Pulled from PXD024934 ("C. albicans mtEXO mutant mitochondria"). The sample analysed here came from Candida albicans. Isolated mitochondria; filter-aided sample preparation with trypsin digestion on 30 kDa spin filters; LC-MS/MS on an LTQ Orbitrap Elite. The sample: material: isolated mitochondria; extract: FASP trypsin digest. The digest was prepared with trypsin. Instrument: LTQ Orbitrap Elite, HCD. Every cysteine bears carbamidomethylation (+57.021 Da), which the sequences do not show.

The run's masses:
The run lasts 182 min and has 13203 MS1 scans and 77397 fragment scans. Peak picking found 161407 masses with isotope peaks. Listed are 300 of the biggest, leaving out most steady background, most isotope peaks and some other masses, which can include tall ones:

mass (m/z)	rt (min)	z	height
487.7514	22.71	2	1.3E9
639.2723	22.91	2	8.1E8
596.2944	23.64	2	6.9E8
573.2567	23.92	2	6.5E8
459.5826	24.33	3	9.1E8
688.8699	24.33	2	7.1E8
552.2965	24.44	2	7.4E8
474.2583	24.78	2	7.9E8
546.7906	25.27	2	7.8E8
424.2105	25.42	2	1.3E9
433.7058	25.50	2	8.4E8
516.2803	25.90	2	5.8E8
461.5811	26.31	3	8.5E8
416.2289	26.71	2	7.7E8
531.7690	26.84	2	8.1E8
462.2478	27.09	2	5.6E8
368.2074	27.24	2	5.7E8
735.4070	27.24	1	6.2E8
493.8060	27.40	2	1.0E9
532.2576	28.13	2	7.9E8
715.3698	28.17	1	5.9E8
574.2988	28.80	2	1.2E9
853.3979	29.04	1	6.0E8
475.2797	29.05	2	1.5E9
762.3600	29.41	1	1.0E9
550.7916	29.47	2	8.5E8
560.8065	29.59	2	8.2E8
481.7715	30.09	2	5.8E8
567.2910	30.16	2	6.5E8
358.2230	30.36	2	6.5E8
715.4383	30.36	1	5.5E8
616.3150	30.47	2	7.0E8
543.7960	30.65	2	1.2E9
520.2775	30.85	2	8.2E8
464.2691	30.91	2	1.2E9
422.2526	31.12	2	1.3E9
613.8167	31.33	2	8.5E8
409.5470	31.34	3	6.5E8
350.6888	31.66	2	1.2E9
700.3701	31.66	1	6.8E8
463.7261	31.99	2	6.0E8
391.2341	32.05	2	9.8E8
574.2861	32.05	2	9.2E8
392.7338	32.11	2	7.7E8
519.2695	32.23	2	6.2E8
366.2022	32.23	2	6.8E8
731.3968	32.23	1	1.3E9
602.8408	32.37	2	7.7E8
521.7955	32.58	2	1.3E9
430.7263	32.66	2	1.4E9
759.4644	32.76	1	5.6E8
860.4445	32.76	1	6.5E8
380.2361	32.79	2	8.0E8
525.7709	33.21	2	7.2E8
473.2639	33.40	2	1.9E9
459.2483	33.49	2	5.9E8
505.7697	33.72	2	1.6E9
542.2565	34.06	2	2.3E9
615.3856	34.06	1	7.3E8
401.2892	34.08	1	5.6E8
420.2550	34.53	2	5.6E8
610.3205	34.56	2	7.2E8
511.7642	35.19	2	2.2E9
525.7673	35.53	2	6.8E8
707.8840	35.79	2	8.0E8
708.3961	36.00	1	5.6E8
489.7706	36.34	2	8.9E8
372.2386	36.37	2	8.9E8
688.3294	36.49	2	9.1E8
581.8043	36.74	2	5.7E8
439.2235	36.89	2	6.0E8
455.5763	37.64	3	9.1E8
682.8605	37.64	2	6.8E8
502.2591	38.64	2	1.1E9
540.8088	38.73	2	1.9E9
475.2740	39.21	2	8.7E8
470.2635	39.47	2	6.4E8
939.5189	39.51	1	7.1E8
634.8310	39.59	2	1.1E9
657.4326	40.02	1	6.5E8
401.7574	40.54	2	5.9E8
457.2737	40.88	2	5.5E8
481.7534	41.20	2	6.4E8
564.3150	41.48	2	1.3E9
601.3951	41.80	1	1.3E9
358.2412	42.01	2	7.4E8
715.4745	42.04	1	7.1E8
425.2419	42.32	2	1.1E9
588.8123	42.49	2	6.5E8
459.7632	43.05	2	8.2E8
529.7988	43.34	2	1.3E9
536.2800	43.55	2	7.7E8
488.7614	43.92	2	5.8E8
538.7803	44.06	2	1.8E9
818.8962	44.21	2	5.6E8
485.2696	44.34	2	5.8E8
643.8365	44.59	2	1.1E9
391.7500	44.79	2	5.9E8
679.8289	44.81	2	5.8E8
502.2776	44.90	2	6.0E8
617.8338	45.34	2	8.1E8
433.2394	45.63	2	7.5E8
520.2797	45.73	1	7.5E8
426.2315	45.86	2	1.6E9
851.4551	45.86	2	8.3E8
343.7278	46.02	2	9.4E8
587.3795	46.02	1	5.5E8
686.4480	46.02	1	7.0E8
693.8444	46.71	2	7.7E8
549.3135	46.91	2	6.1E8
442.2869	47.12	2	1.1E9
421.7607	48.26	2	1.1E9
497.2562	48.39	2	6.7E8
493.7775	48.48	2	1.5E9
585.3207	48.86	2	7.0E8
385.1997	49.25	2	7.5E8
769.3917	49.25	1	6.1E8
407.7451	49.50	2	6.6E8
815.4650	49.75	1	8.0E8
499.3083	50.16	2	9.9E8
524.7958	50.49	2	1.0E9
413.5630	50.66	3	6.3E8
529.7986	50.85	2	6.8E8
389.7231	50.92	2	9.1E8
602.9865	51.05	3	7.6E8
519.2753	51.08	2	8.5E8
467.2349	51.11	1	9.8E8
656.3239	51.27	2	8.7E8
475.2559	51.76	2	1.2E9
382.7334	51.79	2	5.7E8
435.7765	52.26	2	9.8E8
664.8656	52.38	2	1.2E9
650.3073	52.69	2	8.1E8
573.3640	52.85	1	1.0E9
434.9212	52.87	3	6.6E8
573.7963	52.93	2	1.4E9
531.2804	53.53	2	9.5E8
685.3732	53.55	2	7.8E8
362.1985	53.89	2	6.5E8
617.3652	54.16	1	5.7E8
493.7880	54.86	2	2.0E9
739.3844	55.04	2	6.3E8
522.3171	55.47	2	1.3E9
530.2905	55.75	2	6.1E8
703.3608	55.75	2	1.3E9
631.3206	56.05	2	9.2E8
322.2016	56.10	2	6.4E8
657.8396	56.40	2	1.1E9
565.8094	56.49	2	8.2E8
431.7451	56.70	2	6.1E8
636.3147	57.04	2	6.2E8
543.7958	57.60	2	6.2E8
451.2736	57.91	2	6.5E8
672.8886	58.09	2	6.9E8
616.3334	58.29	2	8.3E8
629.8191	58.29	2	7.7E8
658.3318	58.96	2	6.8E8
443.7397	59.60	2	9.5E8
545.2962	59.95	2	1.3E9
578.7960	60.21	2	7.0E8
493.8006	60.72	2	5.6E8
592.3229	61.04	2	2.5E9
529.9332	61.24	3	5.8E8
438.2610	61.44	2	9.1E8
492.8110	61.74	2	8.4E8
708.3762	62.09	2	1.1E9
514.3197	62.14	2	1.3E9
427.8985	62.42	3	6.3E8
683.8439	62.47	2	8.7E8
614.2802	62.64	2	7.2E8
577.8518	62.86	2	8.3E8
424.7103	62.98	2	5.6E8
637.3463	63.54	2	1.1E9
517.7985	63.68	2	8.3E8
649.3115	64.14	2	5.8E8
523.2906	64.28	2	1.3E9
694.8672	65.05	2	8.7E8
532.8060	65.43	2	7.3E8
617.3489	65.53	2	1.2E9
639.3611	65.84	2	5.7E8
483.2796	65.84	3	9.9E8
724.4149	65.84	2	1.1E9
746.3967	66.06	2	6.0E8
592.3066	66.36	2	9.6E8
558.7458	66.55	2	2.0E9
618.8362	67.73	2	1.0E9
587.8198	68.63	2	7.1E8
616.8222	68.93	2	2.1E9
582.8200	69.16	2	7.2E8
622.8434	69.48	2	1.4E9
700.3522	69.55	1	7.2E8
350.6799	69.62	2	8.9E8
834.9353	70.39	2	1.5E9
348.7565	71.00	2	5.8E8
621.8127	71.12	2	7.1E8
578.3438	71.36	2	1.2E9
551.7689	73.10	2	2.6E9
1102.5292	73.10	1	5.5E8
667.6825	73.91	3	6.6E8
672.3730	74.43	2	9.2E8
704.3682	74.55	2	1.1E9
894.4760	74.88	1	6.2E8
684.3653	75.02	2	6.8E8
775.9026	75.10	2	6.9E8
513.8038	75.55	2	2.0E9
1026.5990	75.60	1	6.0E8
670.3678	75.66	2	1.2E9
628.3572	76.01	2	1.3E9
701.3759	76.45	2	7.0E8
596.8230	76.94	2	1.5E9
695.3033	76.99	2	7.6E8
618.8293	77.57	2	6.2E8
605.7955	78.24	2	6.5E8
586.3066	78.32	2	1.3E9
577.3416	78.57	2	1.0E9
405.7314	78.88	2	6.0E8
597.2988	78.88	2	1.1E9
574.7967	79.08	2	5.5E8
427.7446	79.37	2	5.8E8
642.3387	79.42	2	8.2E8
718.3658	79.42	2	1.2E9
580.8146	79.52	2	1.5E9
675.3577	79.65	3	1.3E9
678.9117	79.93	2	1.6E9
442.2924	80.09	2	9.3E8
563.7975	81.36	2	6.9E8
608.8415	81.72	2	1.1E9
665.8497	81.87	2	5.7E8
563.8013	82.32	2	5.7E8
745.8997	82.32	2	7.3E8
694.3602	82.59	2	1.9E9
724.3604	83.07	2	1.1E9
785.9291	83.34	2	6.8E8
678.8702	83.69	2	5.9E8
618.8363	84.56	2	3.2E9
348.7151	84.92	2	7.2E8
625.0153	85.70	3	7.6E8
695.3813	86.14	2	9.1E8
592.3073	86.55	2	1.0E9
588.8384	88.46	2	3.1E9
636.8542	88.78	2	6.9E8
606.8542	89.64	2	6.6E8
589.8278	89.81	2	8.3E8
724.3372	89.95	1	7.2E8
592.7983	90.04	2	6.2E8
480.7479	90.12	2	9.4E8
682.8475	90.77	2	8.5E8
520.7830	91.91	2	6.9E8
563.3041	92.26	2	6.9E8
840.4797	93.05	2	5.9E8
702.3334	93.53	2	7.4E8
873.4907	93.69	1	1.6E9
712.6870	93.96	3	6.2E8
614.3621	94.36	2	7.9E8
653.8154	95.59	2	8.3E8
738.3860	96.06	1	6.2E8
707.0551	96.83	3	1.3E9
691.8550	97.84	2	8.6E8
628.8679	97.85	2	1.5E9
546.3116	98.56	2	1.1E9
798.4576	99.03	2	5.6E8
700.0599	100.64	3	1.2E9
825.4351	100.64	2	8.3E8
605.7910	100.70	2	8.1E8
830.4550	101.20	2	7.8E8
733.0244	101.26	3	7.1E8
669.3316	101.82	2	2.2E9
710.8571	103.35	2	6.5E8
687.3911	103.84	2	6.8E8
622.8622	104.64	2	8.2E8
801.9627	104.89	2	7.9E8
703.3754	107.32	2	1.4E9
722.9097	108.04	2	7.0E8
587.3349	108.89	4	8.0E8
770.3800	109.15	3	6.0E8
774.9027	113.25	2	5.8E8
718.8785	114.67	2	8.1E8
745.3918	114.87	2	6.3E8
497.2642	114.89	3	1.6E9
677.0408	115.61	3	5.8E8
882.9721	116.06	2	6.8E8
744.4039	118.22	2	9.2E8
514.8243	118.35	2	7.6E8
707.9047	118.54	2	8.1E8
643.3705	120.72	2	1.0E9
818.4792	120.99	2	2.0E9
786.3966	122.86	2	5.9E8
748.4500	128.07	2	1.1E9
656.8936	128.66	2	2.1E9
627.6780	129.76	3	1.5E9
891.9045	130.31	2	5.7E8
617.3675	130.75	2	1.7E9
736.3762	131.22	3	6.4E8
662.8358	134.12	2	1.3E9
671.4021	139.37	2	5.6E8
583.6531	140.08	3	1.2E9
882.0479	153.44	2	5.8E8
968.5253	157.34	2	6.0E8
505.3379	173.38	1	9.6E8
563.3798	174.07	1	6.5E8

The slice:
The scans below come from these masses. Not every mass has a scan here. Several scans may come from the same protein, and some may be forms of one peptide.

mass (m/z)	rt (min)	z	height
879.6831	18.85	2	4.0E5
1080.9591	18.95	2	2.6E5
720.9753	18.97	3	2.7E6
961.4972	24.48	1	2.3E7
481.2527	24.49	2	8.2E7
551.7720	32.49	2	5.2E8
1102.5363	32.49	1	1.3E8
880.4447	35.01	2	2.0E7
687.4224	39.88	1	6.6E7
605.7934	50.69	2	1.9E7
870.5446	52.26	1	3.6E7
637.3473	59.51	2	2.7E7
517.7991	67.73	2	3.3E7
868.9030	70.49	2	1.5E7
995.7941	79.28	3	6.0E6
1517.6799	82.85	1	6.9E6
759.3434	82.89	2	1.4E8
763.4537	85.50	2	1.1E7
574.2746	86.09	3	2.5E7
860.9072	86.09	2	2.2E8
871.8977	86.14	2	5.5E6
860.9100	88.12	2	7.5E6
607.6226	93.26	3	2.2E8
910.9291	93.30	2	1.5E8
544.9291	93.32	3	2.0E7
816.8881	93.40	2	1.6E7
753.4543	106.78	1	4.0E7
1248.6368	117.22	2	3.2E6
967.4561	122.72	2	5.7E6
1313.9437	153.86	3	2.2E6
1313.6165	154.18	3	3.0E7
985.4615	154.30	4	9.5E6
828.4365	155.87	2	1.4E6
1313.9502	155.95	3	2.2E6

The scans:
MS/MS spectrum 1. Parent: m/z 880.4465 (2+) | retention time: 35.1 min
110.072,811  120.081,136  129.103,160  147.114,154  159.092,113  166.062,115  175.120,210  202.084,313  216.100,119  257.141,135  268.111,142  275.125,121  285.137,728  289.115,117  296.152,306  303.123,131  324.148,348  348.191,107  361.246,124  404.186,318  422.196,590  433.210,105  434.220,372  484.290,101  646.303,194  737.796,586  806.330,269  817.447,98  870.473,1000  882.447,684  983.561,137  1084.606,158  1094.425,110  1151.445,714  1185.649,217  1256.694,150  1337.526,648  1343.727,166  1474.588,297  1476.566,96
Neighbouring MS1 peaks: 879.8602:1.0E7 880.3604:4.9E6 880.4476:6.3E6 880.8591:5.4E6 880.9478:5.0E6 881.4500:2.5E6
Peptide call: SNSQSATTIPTSTHSIK [high]
From: Uncharacterized protein (CAALFM_C701930CA, Q5AH10)
Peak annotations: 110.072 (imm. H), 129.103 (y1-H2O), 147.114 (y1), 202.084 (b2), 289.115 (b3), 484.290 (y4), 870.473 (y8), 983.561 (y9), 1084.606 (y10), 1185.649 (y11), 1256.694 (y12), 1343.727 (y13)

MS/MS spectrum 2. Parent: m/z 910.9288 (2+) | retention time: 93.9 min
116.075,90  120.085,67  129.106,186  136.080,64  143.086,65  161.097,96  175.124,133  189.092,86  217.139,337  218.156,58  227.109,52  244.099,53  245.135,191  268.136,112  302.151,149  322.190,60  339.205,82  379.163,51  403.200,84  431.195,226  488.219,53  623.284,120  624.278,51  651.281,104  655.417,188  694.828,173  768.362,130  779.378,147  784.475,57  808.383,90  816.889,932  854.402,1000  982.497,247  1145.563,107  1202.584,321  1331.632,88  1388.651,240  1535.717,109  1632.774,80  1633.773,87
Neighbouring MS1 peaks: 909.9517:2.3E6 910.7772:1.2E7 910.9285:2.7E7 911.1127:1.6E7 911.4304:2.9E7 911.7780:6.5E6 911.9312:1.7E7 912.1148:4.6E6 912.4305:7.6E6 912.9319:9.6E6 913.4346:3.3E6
Peptide call: STPFGEGYKPQCFFR [high]
From: Elongation factor Tu (TUF1, Q5ABC3)
Peak annotations: 302.151 (internal PFG), 322.190 (y2), 403.200 (internal TPFG), 431.195 (internal PFGE), 488.219 (internal PFGEG), 651.281 (internal PFGEGY), 694.828 (y11²⁺), 768.362 (y12²⁺), 808.383 (y13-NH3²⁺), 816.889 (y13²⁺), 854.402 (y6), 982.497 (y7), 1145.563 (y8), 1202.584 (y9), 1331.632 (y10), 1388.651 (y11), 1535.717 (y12), 1632.774 (y13), 1633.773 (y13 iso1)

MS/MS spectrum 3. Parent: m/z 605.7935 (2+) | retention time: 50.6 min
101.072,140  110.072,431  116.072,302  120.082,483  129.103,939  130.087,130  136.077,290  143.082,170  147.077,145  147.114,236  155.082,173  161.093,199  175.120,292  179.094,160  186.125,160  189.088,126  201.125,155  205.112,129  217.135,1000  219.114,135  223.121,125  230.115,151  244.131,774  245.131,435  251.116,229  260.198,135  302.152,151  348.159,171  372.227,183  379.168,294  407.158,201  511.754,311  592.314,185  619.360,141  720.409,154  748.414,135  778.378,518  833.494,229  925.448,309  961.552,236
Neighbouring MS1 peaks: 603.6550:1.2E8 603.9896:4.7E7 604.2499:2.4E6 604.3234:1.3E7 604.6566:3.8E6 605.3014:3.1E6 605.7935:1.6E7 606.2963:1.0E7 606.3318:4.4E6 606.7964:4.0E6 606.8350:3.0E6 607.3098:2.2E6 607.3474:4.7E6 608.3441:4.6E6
Compared with scan 2, the neutral mass is about 610.27 Da lighter. Moved by the same mass: scan 2's y6 to 244.131 (y2 here), y7 to 372.227 (y3 here), y9 to 592.314 (y5 here), y11 to 778.378 (y7 here), y12 to 925.448 (y8 here).
Peptide call: STPFGEGYKPQ [high]
From: Elongation factor Tu (TUF1, Q5ABC3)
Peak annotations: 101.072 (imm. Q), 120.082 (imm. F), 136.077 (imm. Y), 147.077 (y1), 161.093 (a2), 189.088 (b2), 244.131 (y2), 302.152 (internal PFG), 372.227 (y3), 407.158 (internal GEGY), 511.754 (y9²⁺), 592.314 (y5), 778.378 (y7), 925.448 (y8)

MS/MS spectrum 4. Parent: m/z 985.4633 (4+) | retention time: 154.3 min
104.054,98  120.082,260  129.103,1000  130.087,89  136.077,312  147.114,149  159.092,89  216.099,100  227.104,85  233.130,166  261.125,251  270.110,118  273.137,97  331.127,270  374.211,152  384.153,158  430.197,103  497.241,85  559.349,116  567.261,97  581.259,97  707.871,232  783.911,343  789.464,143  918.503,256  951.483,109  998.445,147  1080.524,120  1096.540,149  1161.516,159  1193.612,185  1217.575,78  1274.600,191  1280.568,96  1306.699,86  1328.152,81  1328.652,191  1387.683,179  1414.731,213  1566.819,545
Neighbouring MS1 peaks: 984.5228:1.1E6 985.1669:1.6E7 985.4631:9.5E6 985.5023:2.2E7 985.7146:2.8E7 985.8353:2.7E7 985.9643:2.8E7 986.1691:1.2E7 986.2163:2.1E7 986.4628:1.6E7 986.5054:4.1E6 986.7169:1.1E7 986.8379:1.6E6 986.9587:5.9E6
Peptide call: TNDVTTTFSFPEGEGVDHSQMIMPGDNIEMVGELIK [low]
From: Elongation factor Tu (TUF1, Q5ABC3), if the peptide is right
Peak annotations: 104.054 (imm. M), 120.082 (imm. F), 129.103 (y1-H2O), 130.087 (y1-NH3), 147.114 (y1), 216.099 (b2), 270.110 (internal PGD), 331.127 (b3), 384.153 (internal PGDN), 430.197 (b4), 497.241 (internal PGDNI), 559.349 (y5), 707.871 (y13²⁺), 789.464 (y7), 918.503 (y8), 1414.731 (y13)
Likely also present: AVKPEEDDNYLIPYILEAEKEAFEK, charge 3, m/z 985.17; its peaks: 951.483 (y8), 998.445 (b9), 1080.524 (y9), 1161.516 (b10), 1193.612 (y10), 1274.600 (b11), 1306.699 (y11), 1387.683 (b12), 1566.819 (y13)

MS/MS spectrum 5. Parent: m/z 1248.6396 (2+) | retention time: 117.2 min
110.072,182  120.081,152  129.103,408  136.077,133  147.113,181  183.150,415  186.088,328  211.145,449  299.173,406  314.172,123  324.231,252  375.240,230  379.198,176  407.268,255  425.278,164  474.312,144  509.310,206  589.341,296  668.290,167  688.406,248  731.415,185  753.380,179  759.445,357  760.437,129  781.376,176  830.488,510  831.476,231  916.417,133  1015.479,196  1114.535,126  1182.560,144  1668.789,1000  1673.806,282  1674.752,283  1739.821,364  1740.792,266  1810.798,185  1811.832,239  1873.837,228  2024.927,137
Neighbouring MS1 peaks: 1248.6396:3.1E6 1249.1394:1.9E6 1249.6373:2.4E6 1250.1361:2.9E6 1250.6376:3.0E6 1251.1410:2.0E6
Peptide call: QGIPLITVSSTTDSGSGIIDQDYK as its M+1 isotope [fairly high]
From: Uncharacterized protein (CAALFM_C701930CA, Q5AH10)
Peak annotations: 129.103 (y1-H2O), 136.077 (imm. Y), 147.113 (y1), 186.088 (b2), 299.173 (b3), 324.231 (internal IPL), 379.198 (b4-NH3), 425.278 (internal PLIT), 509.310 (b5), 668.290 (y5), 781.376 (y6), 1182.560 (y11)

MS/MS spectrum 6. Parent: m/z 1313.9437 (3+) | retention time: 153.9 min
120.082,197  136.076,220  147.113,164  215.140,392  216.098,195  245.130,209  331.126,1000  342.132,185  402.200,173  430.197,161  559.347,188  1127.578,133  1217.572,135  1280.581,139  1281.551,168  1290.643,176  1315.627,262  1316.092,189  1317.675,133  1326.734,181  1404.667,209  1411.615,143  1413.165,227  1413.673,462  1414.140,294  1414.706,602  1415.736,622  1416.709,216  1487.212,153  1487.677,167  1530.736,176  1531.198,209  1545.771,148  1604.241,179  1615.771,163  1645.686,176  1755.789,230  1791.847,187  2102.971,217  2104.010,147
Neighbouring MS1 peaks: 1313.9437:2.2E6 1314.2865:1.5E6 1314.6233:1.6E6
Peptide call: TNDVTTTFSFPEGEGVDHSQ(deam)MIMPGDNIEMVGELIK [medium]
From: Elongation factor Tu (TUF1, Q5ABC3), if the peptide is right
Peak annotations: 120.082 (imm. F), 147.113 (y1), 216.098 (b2), 245.130 (internal FP), 331.126 (b3), 402.200 (a4), 430.197 (b4), 559.347 (y5), 1317.675 (y12), 1545.771 (y14), 1604.241 (y29²⁺)

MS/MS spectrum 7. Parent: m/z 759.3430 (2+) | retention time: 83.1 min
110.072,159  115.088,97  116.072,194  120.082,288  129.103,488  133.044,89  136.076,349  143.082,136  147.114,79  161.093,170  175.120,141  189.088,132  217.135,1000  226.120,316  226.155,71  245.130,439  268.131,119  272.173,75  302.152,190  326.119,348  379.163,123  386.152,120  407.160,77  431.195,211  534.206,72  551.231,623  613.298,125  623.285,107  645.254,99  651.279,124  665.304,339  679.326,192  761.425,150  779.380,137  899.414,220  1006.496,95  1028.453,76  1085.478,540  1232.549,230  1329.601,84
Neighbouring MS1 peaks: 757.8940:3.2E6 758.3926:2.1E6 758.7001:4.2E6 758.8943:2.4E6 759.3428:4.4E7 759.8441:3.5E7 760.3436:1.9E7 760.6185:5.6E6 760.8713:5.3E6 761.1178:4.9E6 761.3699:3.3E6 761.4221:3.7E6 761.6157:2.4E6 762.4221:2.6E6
Against scan 2, this peptide measures about 303.17 Da lighter. Moved by the same mass: that scan's y6 to 551.231 (y4 here), y7 to 679.326 (y5 here), y9 to 899.414 (y7 here), y10 to 1028.453 (y8 here), y11 to 1085.478 (y9 here).
Peptide call: STPFGEGYKPQCF [high]
From: Elongation factor Tu (TUF1, Q5ABC3)
Peak annotations: 120.082 (imm. F), 133.044 (imm. C(cam)), 136.076 (imm. Y), 161.093 (a2), 189.088 (b2), 217.135 (internal PF-CO), 226.120 (internal PQ), 226.155 (internal KP), 245.130 (internal PF), 268.131 (b3-H2O), 302.152 (internal PFG), 326.119 (y2), 386.152 (internal PQC), 407.160 (internal GEGY), 431.195 (internal PFGE), 534.206 (y4-NH3), 551.231 (y4), 651.279 (internal PFGEGY), 665.304 (y11²⁺), 679.326 (y5), 899.414 (y7), 1028.453 (y8), 1085.478 (y9), 1232.549 (y10), 1329.601 (y11)

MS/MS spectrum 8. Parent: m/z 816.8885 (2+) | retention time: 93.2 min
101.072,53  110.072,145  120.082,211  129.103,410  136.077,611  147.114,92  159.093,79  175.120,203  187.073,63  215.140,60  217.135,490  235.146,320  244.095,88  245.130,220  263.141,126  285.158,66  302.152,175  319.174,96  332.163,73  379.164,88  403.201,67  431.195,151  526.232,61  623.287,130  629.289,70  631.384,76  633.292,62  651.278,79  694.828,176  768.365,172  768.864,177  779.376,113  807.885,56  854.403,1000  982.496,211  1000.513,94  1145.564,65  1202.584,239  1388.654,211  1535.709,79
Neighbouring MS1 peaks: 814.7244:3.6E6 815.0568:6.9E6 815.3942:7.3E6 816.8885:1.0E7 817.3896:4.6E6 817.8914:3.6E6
Relative to scan 2, the neutral mass is about 188.08 Da lighter. Recurring here: scan 2's y6, y7, y8, y9, y11, y11²⁺, y12 and y12²⁺.
Peptide call: PFGEGYKPQCFFR [high]
From: Elongation factor Tu (TUF1, Q5ABC3)
Peak annotations: 101.072 (imm. Q), 120.082 (imm. F), 136.077 (imm. Y), 175.120 (y1), 187.073 (internal GE), 217.135 (a2), 244.095 (internal GEG), 245.130 (b2), 302.152 (b3), 403.201 (a4), 431.195 (b4), 623.287 (a6), 629.289 (y4), 651.278 (b6), 694.828 (y11²⁺), 768.365 (y12²⁺), 768.864 (y12²⁺ iso1), 779.376 (b7), 807.885 (p-H2O²⁺), 854.403 (y6), 982.496 (y7), 1145.564 (y8), 1202.584 (y9), 1388.654 (y11), 1535.709 (y12)

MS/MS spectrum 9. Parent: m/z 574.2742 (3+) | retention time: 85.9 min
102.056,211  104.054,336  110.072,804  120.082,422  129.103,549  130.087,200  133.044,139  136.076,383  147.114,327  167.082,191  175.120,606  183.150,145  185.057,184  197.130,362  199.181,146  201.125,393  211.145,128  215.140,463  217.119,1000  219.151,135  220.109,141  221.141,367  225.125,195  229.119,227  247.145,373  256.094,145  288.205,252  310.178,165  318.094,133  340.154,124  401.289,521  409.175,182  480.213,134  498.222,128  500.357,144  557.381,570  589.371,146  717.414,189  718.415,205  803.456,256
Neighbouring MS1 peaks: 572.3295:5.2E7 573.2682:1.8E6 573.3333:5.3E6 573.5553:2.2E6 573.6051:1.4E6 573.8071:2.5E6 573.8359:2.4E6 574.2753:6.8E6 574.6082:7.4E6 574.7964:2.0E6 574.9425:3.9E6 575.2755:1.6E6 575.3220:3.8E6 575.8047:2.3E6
Peptide call: ELDSAMAGDNCGVLLR [fairly high]
From: Elongation factor Tu (TUF1, Q5ABC3)
Peak annotations: 102.056 (a1), 104.054 (imm. M), 133.044 (imm. C(cam)), 175.120 (y1), 215.140 (a2), 225.125 (b2-H2O), 288.205 (y2), 340.154 (b3-H2O), 401.289 (y3), 498.222 (b5-H2O), 500.357 (y4), 557.381 (y5), 717.414 (y6)

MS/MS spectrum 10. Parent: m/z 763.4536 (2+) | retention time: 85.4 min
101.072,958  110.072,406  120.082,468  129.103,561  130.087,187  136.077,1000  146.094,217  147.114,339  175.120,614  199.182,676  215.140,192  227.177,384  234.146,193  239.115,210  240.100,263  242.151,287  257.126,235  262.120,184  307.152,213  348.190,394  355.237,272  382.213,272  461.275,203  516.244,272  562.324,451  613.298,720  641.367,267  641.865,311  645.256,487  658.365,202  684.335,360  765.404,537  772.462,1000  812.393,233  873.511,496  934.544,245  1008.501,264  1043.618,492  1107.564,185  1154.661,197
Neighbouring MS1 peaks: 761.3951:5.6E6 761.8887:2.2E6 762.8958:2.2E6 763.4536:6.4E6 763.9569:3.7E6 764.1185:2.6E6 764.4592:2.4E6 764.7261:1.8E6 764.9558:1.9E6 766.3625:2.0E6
Peptide call: ILQQGLTPITLNSK [high]
From: Uncharacterized protein (CAALFM_C701930CA, Q5AH10)
Peak annotations: 101.072 (imm. Q), 129.103 (y1-H2O), 130.087 (y1-NH3), 147.114 (y1), 199.182 (a2), 227.177 (b2), 234.146 (y2), 348.190 (y3), 355.237 (b3), 461.275 (y4), 562.324 (y5), 641.367 (y12-H2O²⁺), 641.865 (y12-H2O²⁺ iso1), 772.462 (y7), 873.511 (y8), 1043.618 (y10), 1154.661 (y11-NH3)

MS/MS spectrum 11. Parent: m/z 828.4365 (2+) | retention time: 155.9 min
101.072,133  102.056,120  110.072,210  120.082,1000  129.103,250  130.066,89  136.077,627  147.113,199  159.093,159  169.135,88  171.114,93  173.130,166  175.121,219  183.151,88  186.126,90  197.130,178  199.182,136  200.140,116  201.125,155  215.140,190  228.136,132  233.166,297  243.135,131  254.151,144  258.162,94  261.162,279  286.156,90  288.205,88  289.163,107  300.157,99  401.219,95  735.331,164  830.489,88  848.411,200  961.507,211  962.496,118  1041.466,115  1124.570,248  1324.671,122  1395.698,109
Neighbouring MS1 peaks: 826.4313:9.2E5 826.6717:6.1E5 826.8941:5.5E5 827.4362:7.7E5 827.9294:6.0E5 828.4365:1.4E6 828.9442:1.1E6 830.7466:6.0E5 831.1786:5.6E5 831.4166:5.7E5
Peptide call: FLASLYILTSEEGGR [high]
From: Elongation factor Tu (TUF1, Q5ABC3)
Peak annotations: 102.056 (imm. E), 120.082 (imm. F), 136.077 (imm. Y), 173.130 (internal SL-CO), 175.121 (y1), 197.130 (internal LT-H2O), 201.125 (internal SL), 215.140 (internal LT), 233.166 (a2), 261.162 (b2), 289.163 (y3), 401.219 (b4-H2O), 735.331 (y7), 848.411 (y8), 961.507 (y9), 1124.570 (y10), 1324.671 (y12), 1395.698 (y13)

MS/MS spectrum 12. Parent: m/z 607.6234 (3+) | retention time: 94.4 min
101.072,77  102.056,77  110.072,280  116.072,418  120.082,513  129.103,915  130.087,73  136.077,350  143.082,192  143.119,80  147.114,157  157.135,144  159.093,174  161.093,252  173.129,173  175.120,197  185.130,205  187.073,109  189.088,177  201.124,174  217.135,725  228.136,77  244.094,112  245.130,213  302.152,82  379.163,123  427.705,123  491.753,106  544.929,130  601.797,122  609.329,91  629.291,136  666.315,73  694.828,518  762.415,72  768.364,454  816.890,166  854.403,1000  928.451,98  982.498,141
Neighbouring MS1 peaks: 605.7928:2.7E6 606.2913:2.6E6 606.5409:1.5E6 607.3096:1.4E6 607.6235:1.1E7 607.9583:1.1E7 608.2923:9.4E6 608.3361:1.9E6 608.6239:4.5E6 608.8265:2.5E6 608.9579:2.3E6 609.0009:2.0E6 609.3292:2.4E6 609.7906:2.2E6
The same neutral mass as scan 2, at another charge and at about the same time. Recurring here: that scan's y6, y7, y11²⁺, y12²⁺ and y13²⁺.
Peptide call: STPFGEGYKPQCFFR [high]
From: Elongation factor Tu (TUF1, Q5ABC3)
Peak annotations: 101.072 (imm. Q), 102.056 (imm. E), 120.082 (imm. F), 136.077 (imm. Y), 161.093 (a2), 175.120 (y1), 187.073 (internal GE), 189.088 (b2), 217.135 (internal PF-CO), 244.094 (internal GEG), 245.130 (internal PF), 302.152 (internal PFG), 427.705 (y6²⁺), 491.753 (y7²⁺), 544.929 (y13³⁺), 601.797 (y9²⁺), 629.291 (y4), 666.315 (y10²⁺), 694.828 (y11²⁺), 768.364 (y12²⁺), 816.890 (y13²⁺), 854.403 (y6), 982.498 (y7)

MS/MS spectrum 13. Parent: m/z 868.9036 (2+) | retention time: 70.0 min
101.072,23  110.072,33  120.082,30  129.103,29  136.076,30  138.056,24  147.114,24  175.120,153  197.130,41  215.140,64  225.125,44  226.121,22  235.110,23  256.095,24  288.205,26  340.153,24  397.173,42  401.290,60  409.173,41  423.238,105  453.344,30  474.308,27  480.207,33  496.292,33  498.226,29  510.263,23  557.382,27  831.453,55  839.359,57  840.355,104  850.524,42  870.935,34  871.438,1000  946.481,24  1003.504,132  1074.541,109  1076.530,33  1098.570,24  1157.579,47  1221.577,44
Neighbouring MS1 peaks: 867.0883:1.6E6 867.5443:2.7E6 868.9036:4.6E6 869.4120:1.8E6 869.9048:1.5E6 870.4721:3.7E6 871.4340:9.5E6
Relative to scan 9, this peptide measures about 15.99 Da heavier. Recurring here: that scan's y1, y2, y3 and y5.
Peptide call: ELDSAM(ox)AGDNCGVLLR [high]
From: Elongation factor Tu (TUF1, Q5ABC3)
Peak annotations: 175.120 (y1), 215.140 (a2), 225.125 (b2-H2O), 288.205 (y2), 340.153 (b3-H2O), 401.290 (y3), 498.226 (b5-H2O), 557.382 (y5), 831.453 (y7), 946.481 (y8), 1003.504 (y9), 1074.541 (y10), 1157.579 (y11-CH4SO), 1221.577 (y11)

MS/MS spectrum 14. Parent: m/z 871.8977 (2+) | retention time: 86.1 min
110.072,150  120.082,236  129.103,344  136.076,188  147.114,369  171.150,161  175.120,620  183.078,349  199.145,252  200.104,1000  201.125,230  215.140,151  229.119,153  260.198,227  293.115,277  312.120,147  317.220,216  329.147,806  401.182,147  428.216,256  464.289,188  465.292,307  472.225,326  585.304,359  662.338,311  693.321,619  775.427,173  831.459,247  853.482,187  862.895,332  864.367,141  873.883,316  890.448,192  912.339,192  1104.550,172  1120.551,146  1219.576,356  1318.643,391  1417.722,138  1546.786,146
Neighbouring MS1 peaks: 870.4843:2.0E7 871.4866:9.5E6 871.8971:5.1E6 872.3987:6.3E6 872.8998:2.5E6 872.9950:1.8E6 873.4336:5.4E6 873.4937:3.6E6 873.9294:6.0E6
Peptide call: none found

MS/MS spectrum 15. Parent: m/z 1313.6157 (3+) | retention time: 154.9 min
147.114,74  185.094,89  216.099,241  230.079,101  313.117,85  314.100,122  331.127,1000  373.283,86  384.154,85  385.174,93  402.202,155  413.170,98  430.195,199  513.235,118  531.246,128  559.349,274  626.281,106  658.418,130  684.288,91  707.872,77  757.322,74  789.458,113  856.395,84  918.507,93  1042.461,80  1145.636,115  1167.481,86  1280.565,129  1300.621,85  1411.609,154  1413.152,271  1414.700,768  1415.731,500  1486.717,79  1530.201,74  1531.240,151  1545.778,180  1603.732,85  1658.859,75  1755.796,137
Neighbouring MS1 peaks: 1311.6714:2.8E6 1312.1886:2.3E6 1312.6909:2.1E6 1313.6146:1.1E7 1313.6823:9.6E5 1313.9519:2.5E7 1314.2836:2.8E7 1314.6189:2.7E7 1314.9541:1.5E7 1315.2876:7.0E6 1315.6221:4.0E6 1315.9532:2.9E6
Peptide call: TNDVTTTFSFPEGEGVDHSQMIMPGDNIEMVGELIK [high]
From: Elongation factor Tu (TUF1, Q5ABC3)
Peak annotations: 147.114 (y1), 216.099 (b2), 230.079 (internal ND), 313.117 (b3-H2O), 314.100 (b3-NH3), 331.127 (b3), 373.283 (y3), 384.154 (internal PGDN), 402.202 (a4), 413.170 (b4-NH3), 430.195 (b4), 513.235 (b5-H2O), 531.246 (b5), 559.349 (y5), 626.281 (internal PGDNIE), 658.418 (y6), 707.872 (y13²⁺), 789.458 (y7), 918.507 (y8), 1145.636 (y10), 1486.717 (y27²⁺), 1545.778 (y14), 1658.859 (y15)

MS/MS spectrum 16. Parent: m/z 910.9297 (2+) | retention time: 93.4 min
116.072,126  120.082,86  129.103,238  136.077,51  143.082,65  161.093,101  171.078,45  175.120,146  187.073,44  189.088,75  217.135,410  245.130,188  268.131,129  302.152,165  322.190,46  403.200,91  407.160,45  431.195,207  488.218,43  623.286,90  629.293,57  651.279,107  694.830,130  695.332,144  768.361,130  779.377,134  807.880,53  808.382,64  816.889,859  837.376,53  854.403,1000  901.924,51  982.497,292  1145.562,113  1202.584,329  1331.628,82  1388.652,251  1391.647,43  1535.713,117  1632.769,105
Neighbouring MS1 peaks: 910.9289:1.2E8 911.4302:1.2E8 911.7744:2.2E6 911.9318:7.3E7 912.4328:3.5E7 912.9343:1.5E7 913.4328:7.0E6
Same precursor as scan 2. Shared peaks include scan 2's y9, y10, y11, y11²⁺, y12, y12²⁺, y13 and y13²⁺.
Peptide call: STPFGEGYKPQCFFR [high]
From: Elongation factor Tu (TUF1, Q5ABC3)
Peak annotations: 120.082 (imm. F), 136.077 (imm. Y), 161.093 (a2), 171.078 (b2-H2O), 175.120 (y1), 187.073 (internal GE), 189.088 (b2), 217.135 (internal PF-CO), 245.130 (internal PF), 268.131 (b3-H2O), 302.152 (internal PFG), 322.190 (y2), 403.200 (internal TPFG), 407.160 (internal GEGY), 431.195 (internal PFGE), 488.218 (internal PFGEG), 629.293 (y4), 651.279 (internal PFGEGY), 694.830 (y11²⁺), 695.332 (y11²⁺ iso1), 768.361 (y12²⁺), 807.880 (y13-H2O²⁺), 808.382 (y13-NH3²⁺), 816.889 (y13²⁺), 837.376 (y6-NH3), 854.403 (y6), 901.924 (p-H2O²⁺), 982.497 (y7), 1145.562 (y8), 1202.584 (y9), 1331.628 (y10), 1388.652 (y11), 1535.713 (y12), 1632.769 (y13)

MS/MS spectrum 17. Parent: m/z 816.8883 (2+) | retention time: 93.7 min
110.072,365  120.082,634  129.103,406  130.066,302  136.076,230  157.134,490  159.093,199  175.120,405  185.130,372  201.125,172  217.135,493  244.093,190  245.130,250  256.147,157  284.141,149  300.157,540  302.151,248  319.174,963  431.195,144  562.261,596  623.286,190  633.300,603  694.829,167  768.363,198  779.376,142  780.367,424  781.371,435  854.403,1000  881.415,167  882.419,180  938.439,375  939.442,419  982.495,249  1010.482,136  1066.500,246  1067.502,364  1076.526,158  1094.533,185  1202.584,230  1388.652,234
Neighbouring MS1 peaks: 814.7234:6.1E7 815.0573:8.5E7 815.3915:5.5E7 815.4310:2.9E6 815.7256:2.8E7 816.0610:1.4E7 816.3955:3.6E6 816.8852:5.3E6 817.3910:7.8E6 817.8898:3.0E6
Same precursor as scan 8. Shared peaks include that scan's b7, y1, y6, y7, y9, y11, y11²⁺ and y12²⁺.
Peptide call: PFGEGYKPQCFFR [high]
From: Elongation factor Tu (TUF1, Q5ABC3)
Peak annotations: 120.082 (imm. F), 136.076 (imm. Y), 175.120 (y1), 217.135 (a2), 244.093 (internal GEG), 245.130 (b2), 284.141 (b3-H2O), 302.151 (b3), 431.195 (b4), 694.829 (y11²⁺), 768.363 (y12²⁺), 779.376 (b7), 854.403 (y6), 982.495 (y7), 1202.584 (y9), 1388.652 (y11)

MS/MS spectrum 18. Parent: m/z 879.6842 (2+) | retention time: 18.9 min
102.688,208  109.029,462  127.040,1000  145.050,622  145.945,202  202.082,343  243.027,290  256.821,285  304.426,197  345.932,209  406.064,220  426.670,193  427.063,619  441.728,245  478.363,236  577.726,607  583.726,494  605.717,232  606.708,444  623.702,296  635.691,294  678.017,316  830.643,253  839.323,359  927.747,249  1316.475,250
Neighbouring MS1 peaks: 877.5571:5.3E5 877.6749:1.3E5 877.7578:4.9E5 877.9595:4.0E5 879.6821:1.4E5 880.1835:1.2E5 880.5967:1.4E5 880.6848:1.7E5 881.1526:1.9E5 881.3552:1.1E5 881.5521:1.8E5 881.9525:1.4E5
Peptide call: unknown

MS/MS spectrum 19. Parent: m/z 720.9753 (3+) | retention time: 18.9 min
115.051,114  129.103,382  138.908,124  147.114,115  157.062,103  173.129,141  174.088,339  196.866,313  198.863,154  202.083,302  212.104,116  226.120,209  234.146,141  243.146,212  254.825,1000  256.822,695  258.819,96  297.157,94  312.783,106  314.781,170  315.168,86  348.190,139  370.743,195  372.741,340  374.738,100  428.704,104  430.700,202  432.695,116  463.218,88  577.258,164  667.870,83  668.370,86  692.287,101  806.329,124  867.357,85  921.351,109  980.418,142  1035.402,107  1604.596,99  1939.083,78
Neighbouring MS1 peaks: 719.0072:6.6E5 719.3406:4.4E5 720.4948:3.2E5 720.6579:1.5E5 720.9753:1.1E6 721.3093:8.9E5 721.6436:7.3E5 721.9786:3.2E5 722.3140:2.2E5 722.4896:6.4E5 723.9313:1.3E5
Peptide call: NSLNKPNENDNDNDNDNSK [high]
From: Uncharacterized protein (CAALFM_C701930CA, Q5AH10)
Peak annotations: 129.103 (y1-H2O), 147.114 (y1), 174.088 (a2), 202.083 (b2), 234.146 (y2), 297.157 (b3-H2O), 315.168 (b3), 348.190 (y3), 463.218 (y4), 577.258 (y5), 692.287 (y6), 806.329 (y7), 921.351 (y8), 980.418 (y17²⁺), 1035.402 (y9), 1604.596 (y14)

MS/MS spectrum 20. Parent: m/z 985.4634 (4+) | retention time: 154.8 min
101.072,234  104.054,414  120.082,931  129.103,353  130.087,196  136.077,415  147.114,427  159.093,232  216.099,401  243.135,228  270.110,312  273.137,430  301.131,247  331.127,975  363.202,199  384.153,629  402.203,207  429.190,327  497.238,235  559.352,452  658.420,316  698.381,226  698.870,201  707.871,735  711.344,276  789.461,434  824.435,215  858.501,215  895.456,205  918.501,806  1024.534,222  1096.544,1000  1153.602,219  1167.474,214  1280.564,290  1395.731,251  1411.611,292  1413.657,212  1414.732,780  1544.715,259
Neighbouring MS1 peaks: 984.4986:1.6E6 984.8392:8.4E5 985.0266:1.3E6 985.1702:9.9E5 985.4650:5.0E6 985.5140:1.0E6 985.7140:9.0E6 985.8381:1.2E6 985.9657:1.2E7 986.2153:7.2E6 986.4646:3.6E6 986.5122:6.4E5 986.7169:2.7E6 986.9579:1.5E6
The same neutral mass as scan 15, in a different charge state and at about the same time. Shared peaks include that scan's b2, b3, y1, y5, y6, y7, y8 and y13²⁺.
Peptide call: TNDVTTTFSFPEGEGVDHSQMIMPGDNIEMVGELIK [fairly high]
From: Elongation factor Tu (TUF1, Q5ABC3)
Peak annotations: 101.072 (imm. Q), 104.054 (imm. M), 120.082 (imm. F), 129.103 (y1-H2O), 130.087 (y1-NH3), 147.114 (y1), 216.099 (b2), 243.135 (internal IE), 270.110 (internal PGD), 331.127 (b3), 384.153 (internal PGDN), 497.238 (internal PGDNI), 559.352 (y5), 658.420 (y6), 698.870 (y13-H2O²⁺), 707.871 (y13²⁺), 789.461 (y7), 895.456 (y16²⁺), 918.501 (y8), 1414.732 (y13)

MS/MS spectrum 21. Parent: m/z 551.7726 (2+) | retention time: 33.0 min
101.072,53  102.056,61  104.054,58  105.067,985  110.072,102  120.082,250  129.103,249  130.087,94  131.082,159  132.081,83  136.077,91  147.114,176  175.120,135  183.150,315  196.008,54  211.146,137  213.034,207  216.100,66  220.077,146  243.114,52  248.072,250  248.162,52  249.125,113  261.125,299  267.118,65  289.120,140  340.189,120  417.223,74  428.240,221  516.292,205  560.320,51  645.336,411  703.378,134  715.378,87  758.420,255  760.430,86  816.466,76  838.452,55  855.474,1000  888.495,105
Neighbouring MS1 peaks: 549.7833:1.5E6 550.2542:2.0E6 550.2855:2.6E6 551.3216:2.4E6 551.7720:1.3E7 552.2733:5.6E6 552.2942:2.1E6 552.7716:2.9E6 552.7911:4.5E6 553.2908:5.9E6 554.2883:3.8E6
Peptide call: SCPLEVNQR [high]
From: Elongation factor Tu (TUF1, Q5ABC3)
Peak annotations: 101.072 (imm. Q), 102.056 (imm. E), 175.120 (y1), 220.077 (a2), 248.072 (b2), 340.189 (internal PLE), 417.223 (y3), 428.240 (y7²⁺), 516.292 (y4), 645.336 (y5), 758.420 (y6), 838.452 (y7-NH3), 855.474 (y7)

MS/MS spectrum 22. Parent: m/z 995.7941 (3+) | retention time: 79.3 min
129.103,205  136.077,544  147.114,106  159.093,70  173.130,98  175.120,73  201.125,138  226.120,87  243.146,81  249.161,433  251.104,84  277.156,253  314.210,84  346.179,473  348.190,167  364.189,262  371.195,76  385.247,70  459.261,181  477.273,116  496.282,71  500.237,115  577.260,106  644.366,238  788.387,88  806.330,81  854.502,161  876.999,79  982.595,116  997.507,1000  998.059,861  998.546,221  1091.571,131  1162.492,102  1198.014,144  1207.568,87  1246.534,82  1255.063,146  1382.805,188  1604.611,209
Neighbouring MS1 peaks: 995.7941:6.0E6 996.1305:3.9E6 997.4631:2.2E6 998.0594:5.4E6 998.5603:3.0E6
Peptide call: IYSIIAYNSLNKPNENDNDNDNDNSK as its M+1 isotope [fairly high]
From: Uncharacterized protein (CAALFM_C701930CA, Q5AH10)
Peak annotations: 129.103 (y1-H2O), 136.077 (imm. Y), 147.114 (y1), 173.130 (internal SI-CO), 201.125 (internal SI), 243.146 (internal NK), 249.161 (a2), 251.104 (internal YS), 277.156 (b2), 314.210 (internal SII), 346.179 (b3-H2O), 348.190 (y3), 364.189 (b3), 385.247 (internal SIIA), 459.261 (b4-H2O), 477.273 (b4), 577.260 (y5), 806.330 (y7), 1162.492 (y20²⁺), 1198.014 (y21²⁺), 1604.611 (y14)

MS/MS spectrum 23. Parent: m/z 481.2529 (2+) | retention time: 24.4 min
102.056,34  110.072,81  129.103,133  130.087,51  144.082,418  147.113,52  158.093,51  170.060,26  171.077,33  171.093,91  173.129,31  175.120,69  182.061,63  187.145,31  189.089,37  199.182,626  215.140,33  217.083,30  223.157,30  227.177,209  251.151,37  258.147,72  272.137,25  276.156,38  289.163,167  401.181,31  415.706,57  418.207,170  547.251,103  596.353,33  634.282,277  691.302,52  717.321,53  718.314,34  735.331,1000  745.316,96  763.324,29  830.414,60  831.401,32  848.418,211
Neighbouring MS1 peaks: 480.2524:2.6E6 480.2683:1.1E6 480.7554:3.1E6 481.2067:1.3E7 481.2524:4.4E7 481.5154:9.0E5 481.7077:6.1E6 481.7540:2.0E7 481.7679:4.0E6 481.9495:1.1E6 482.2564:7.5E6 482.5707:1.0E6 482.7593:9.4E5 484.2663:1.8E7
Relative to scan 11, this peptide measures about 694.37 Da lighter. Recurring here: scan 11's y1, y3, y7 and y8.
Peptide call: ILTSEEGGR [high]
From: Elongation factor Tu (TUF1, Q5ABC3)
Peak annotations: 102.056 (imm. E), 158.093 (y1-NH3), 171.077 (internal TS-H2O), 175.120 (y1), 187.145 (internal LT-CO), 189.089 (internal TS), 199.182 (a2), 215.140 (internal LT), 217.083 (internal SE), 227.177 (b2), 272.137 (y3-NH3), 289.163 (y3), 401.181 (y4-NH3), 415.706 (y8-H2O²⁺), 418.207 (y4), 547.251 (y5), 634.282 (y6), 717.321 (y7-H2O), 735.331 (y7), 848.418 (y8)

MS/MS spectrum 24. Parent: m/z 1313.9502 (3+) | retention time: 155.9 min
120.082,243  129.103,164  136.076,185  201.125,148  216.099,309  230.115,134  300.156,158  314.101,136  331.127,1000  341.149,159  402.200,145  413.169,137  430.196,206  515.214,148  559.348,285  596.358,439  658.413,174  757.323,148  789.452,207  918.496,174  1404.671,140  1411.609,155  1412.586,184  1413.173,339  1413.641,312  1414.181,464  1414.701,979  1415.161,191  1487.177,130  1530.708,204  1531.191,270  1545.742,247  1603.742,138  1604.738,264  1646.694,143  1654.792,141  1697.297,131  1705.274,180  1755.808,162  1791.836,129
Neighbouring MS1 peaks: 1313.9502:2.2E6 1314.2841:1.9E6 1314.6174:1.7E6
Peptide call: TNDVTTTFSFPEGEGVDHSQ(deam)MIMPGDNIEMVGELIK [low] / TNDVTTTFSFPEGEGVDHSQMIMPGDNIEMVGELIK as its M+1 isotope [very low]
From: Elongation factor Tu (TUF1, Q5ABC3), if the peptide is right
Peak annotations, assuming the first: 120.082 (imm. F), 129.103 (y1-H2O), 201.125 (internal VT), 216.099 (b2), 300.156 (internal GEL), 314.101 (b3-NH3), 331.127 (b3), 402.200 (a4), 413.169 (b4-NH3), 430.196 (b4), 559.348 (y5), 658.413 (y6), 789.452 (y7), 918.496 (y8), 1404.671 (y26-H2O²⁺), 1413.641 (y26²⁺), 1414.701 (y13), 1487.177 (y27²⁺), 1530.708 (y28²⁺), 1545.742 (y14), 1654.792 (y30²⁺), 1705.274 (y31²⁺), 1755.808 (y32²⁺)

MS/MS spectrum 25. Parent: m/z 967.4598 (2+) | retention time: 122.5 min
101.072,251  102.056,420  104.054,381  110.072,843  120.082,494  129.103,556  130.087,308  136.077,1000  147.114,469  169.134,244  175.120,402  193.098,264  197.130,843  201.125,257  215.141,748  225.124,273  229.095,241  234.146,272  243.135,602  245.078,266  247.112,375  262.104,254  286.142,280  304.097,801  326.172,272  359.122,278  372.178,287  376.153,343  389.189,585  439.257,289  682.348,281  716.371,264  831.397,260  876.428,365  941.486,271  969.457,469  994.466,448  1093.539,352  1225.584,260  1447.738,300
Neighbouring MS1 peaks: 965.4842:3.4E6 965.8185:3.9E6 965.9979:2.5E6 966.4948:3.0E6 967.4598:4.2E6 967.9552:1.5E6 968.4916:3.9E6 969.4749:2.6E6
Peptide call: MDGLVSSLHDGLLGYNNE [fairly high]
From: Uncharacterized protein (CAALFM_C701930CA, Q5AH10)
Peak annotations: 102.056 (imm. E), 104.054 (imm. M), 110.072 (imm. H), 136.077 (imm. Y), 245.078 (y2-NH3), 262.104 (y2), 286.142 (internal DGL), 304.097 (b3), 359.122 (y3-NH3), 376.153 (y3), 994.466 (y9), 1225.584 (b12)

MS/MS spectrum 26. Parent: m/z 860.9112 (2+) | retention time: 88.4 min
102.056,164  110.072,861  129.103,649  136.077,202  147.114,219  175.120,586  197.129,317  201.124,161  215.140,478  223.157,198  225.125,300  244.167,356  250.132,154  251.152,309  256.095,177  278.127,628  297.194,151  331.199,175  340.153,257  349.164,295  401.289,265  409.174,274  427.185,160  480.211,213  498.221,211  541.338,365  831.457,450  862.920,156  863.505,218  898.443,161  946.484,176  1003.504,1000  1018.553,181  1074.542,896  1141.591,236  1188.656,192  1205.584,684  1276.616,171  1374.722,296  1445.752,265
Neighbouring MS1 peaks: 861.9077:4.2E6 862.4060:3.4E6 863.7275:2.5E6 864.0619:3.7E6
Against scan 13, the neutral mass is about 15.98 Da lighter. Shared peaks include that scan's y1, y3, y7, y8, y9 and y10. Shifted by that mass: scan 13's y11 to 1205.584.
Peptide call: ELDSAMAGDNCGVLLR [high]
From: Elongation factor Tu (TUF1, Q5ABC3)
Peak annotations: 102.056 (a1), 175.120 (y1), 215.140 (a2), 225.125 (b2-H2O), 340.153 (b3-H2O), 401.289 (y3), 427.185 (b4-H2O), 498.221 (b5-H2O), 831.457 (y7), 946.484 (y8), 1003.504 (y9), 1074.542 (y10), 1205.584 (y11), 1276.616 (y12)

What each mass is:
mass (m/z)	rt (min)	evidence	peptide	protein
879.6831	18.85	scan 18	unassigned	-
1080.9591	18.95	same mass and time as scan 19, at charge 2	NSLNKPNENDNDNDNDNSK	Uncharacterized protein (Q5AH10)
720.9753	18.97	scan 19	NSLNKPNENDNDNDNDNSK	Uncharacterized protein (Q5AH10)
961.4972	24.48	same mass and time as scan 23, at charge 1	ILTSEEGGR	TUF1
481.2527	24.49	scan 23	ILTSEEGGR	TUF1
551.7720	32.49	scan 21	SCPLEVNQR	TUF1
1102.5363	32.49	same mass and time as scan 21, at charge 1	SCPLEVNQR	TUF1
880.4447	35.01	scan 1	SNSQSATTIPTSTHSIK	Uncharacterized protein (Q5AH10)
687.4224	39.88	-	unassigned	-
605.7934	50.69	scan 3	STPFGEGYKPQ	TUF1
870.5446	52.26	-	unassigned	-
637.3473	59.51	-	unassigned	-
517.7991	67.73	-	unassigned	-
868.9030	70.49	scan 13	ELDSAM(ox)AGDNCGVLLR	TUF1
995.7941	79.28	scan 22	IYSIIAYNSLNKPNENDNDNDNDNSK as its M+1 isotope	Uncharacterized protein (Q5AH10)
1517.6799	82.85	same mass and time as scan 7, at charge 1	STPFGEGYKPQCF	TUF1
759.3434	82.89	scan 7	STPFGEGYKPQCF	TUF1
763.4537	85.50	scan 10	ILQQGLTPITLNSK	Uncharacterized protein (Q5AH10)
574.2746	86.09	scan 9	ELDSAMAGDNCGVLLR	TUF1
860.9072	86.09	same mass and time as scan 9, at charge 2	ELDSAMAGDNCGVLLR	TUF1
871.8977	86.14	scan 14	unassigned	-
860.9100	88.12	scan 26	ELDSAMAGDNCGVLLR	TUF1
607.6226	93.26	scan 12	STPFGEGYKPQCFFR	TUF1
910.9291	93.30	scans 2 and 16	STPFGEGYKPQCFFR	TUF1
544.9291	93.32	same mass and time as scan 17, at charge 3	PFGEGYKPQCFFR	TUF1
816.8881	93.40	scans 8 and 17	PFGEGYKPQCFFR	TUF1
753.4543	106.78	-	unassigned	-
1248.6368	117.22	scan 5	QGIPLITVSSTTDSGSGIIDQDYK as its M+1 isotope	Uncharacterized protein (Q5AH10)
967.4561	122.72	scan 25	MDGLVSSLHDGLLGYNNE	Uncharacterized protein (Q5AH10)
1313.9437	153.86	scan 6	TNDVTTTFSFPEGEGVDHSQ(deam)MIMPGDNIEMVGELIK (uncertain)	TUF1, if the peptide is right
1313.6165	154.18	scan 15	TNDVTTTFSFPEGEGVDHSQMIMPGDNIEMVGELIK	TUF1
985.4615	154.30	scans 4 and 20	TNDVTTTFSFPEGEGVDHSQMIMPGDNIEMVGELIK	TUF1
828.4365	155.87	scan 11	FLASLYILTSEEGGR	TUF1
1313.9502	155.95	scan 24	TNDVTTTFSFPEGEGVDHSQ(deam)MIMPGDNIEMVGELIK (only a guess)	TUF1, if the peptide is right

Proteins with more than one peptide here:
- Scans 1, 5, 10, 19, 22 and 25: 6 peptides of Uncharacterized protein (CAALFM_C701930CA, Q5AH10). These scans cover residues 10-40, 48-97 and 186-203 of its 203 residues.
- Scans 2, 3, 7, 8, 9, 11, 12, 13, 15, 16, 17, 20, 21, 23 and 26: 9 peptides of Elongation factor Tu (TUF1, Q5ABC3). These scans cover residues 292-307 and 332-406 of its 426 residues. Scans 4, 6 and 24 may belong here too.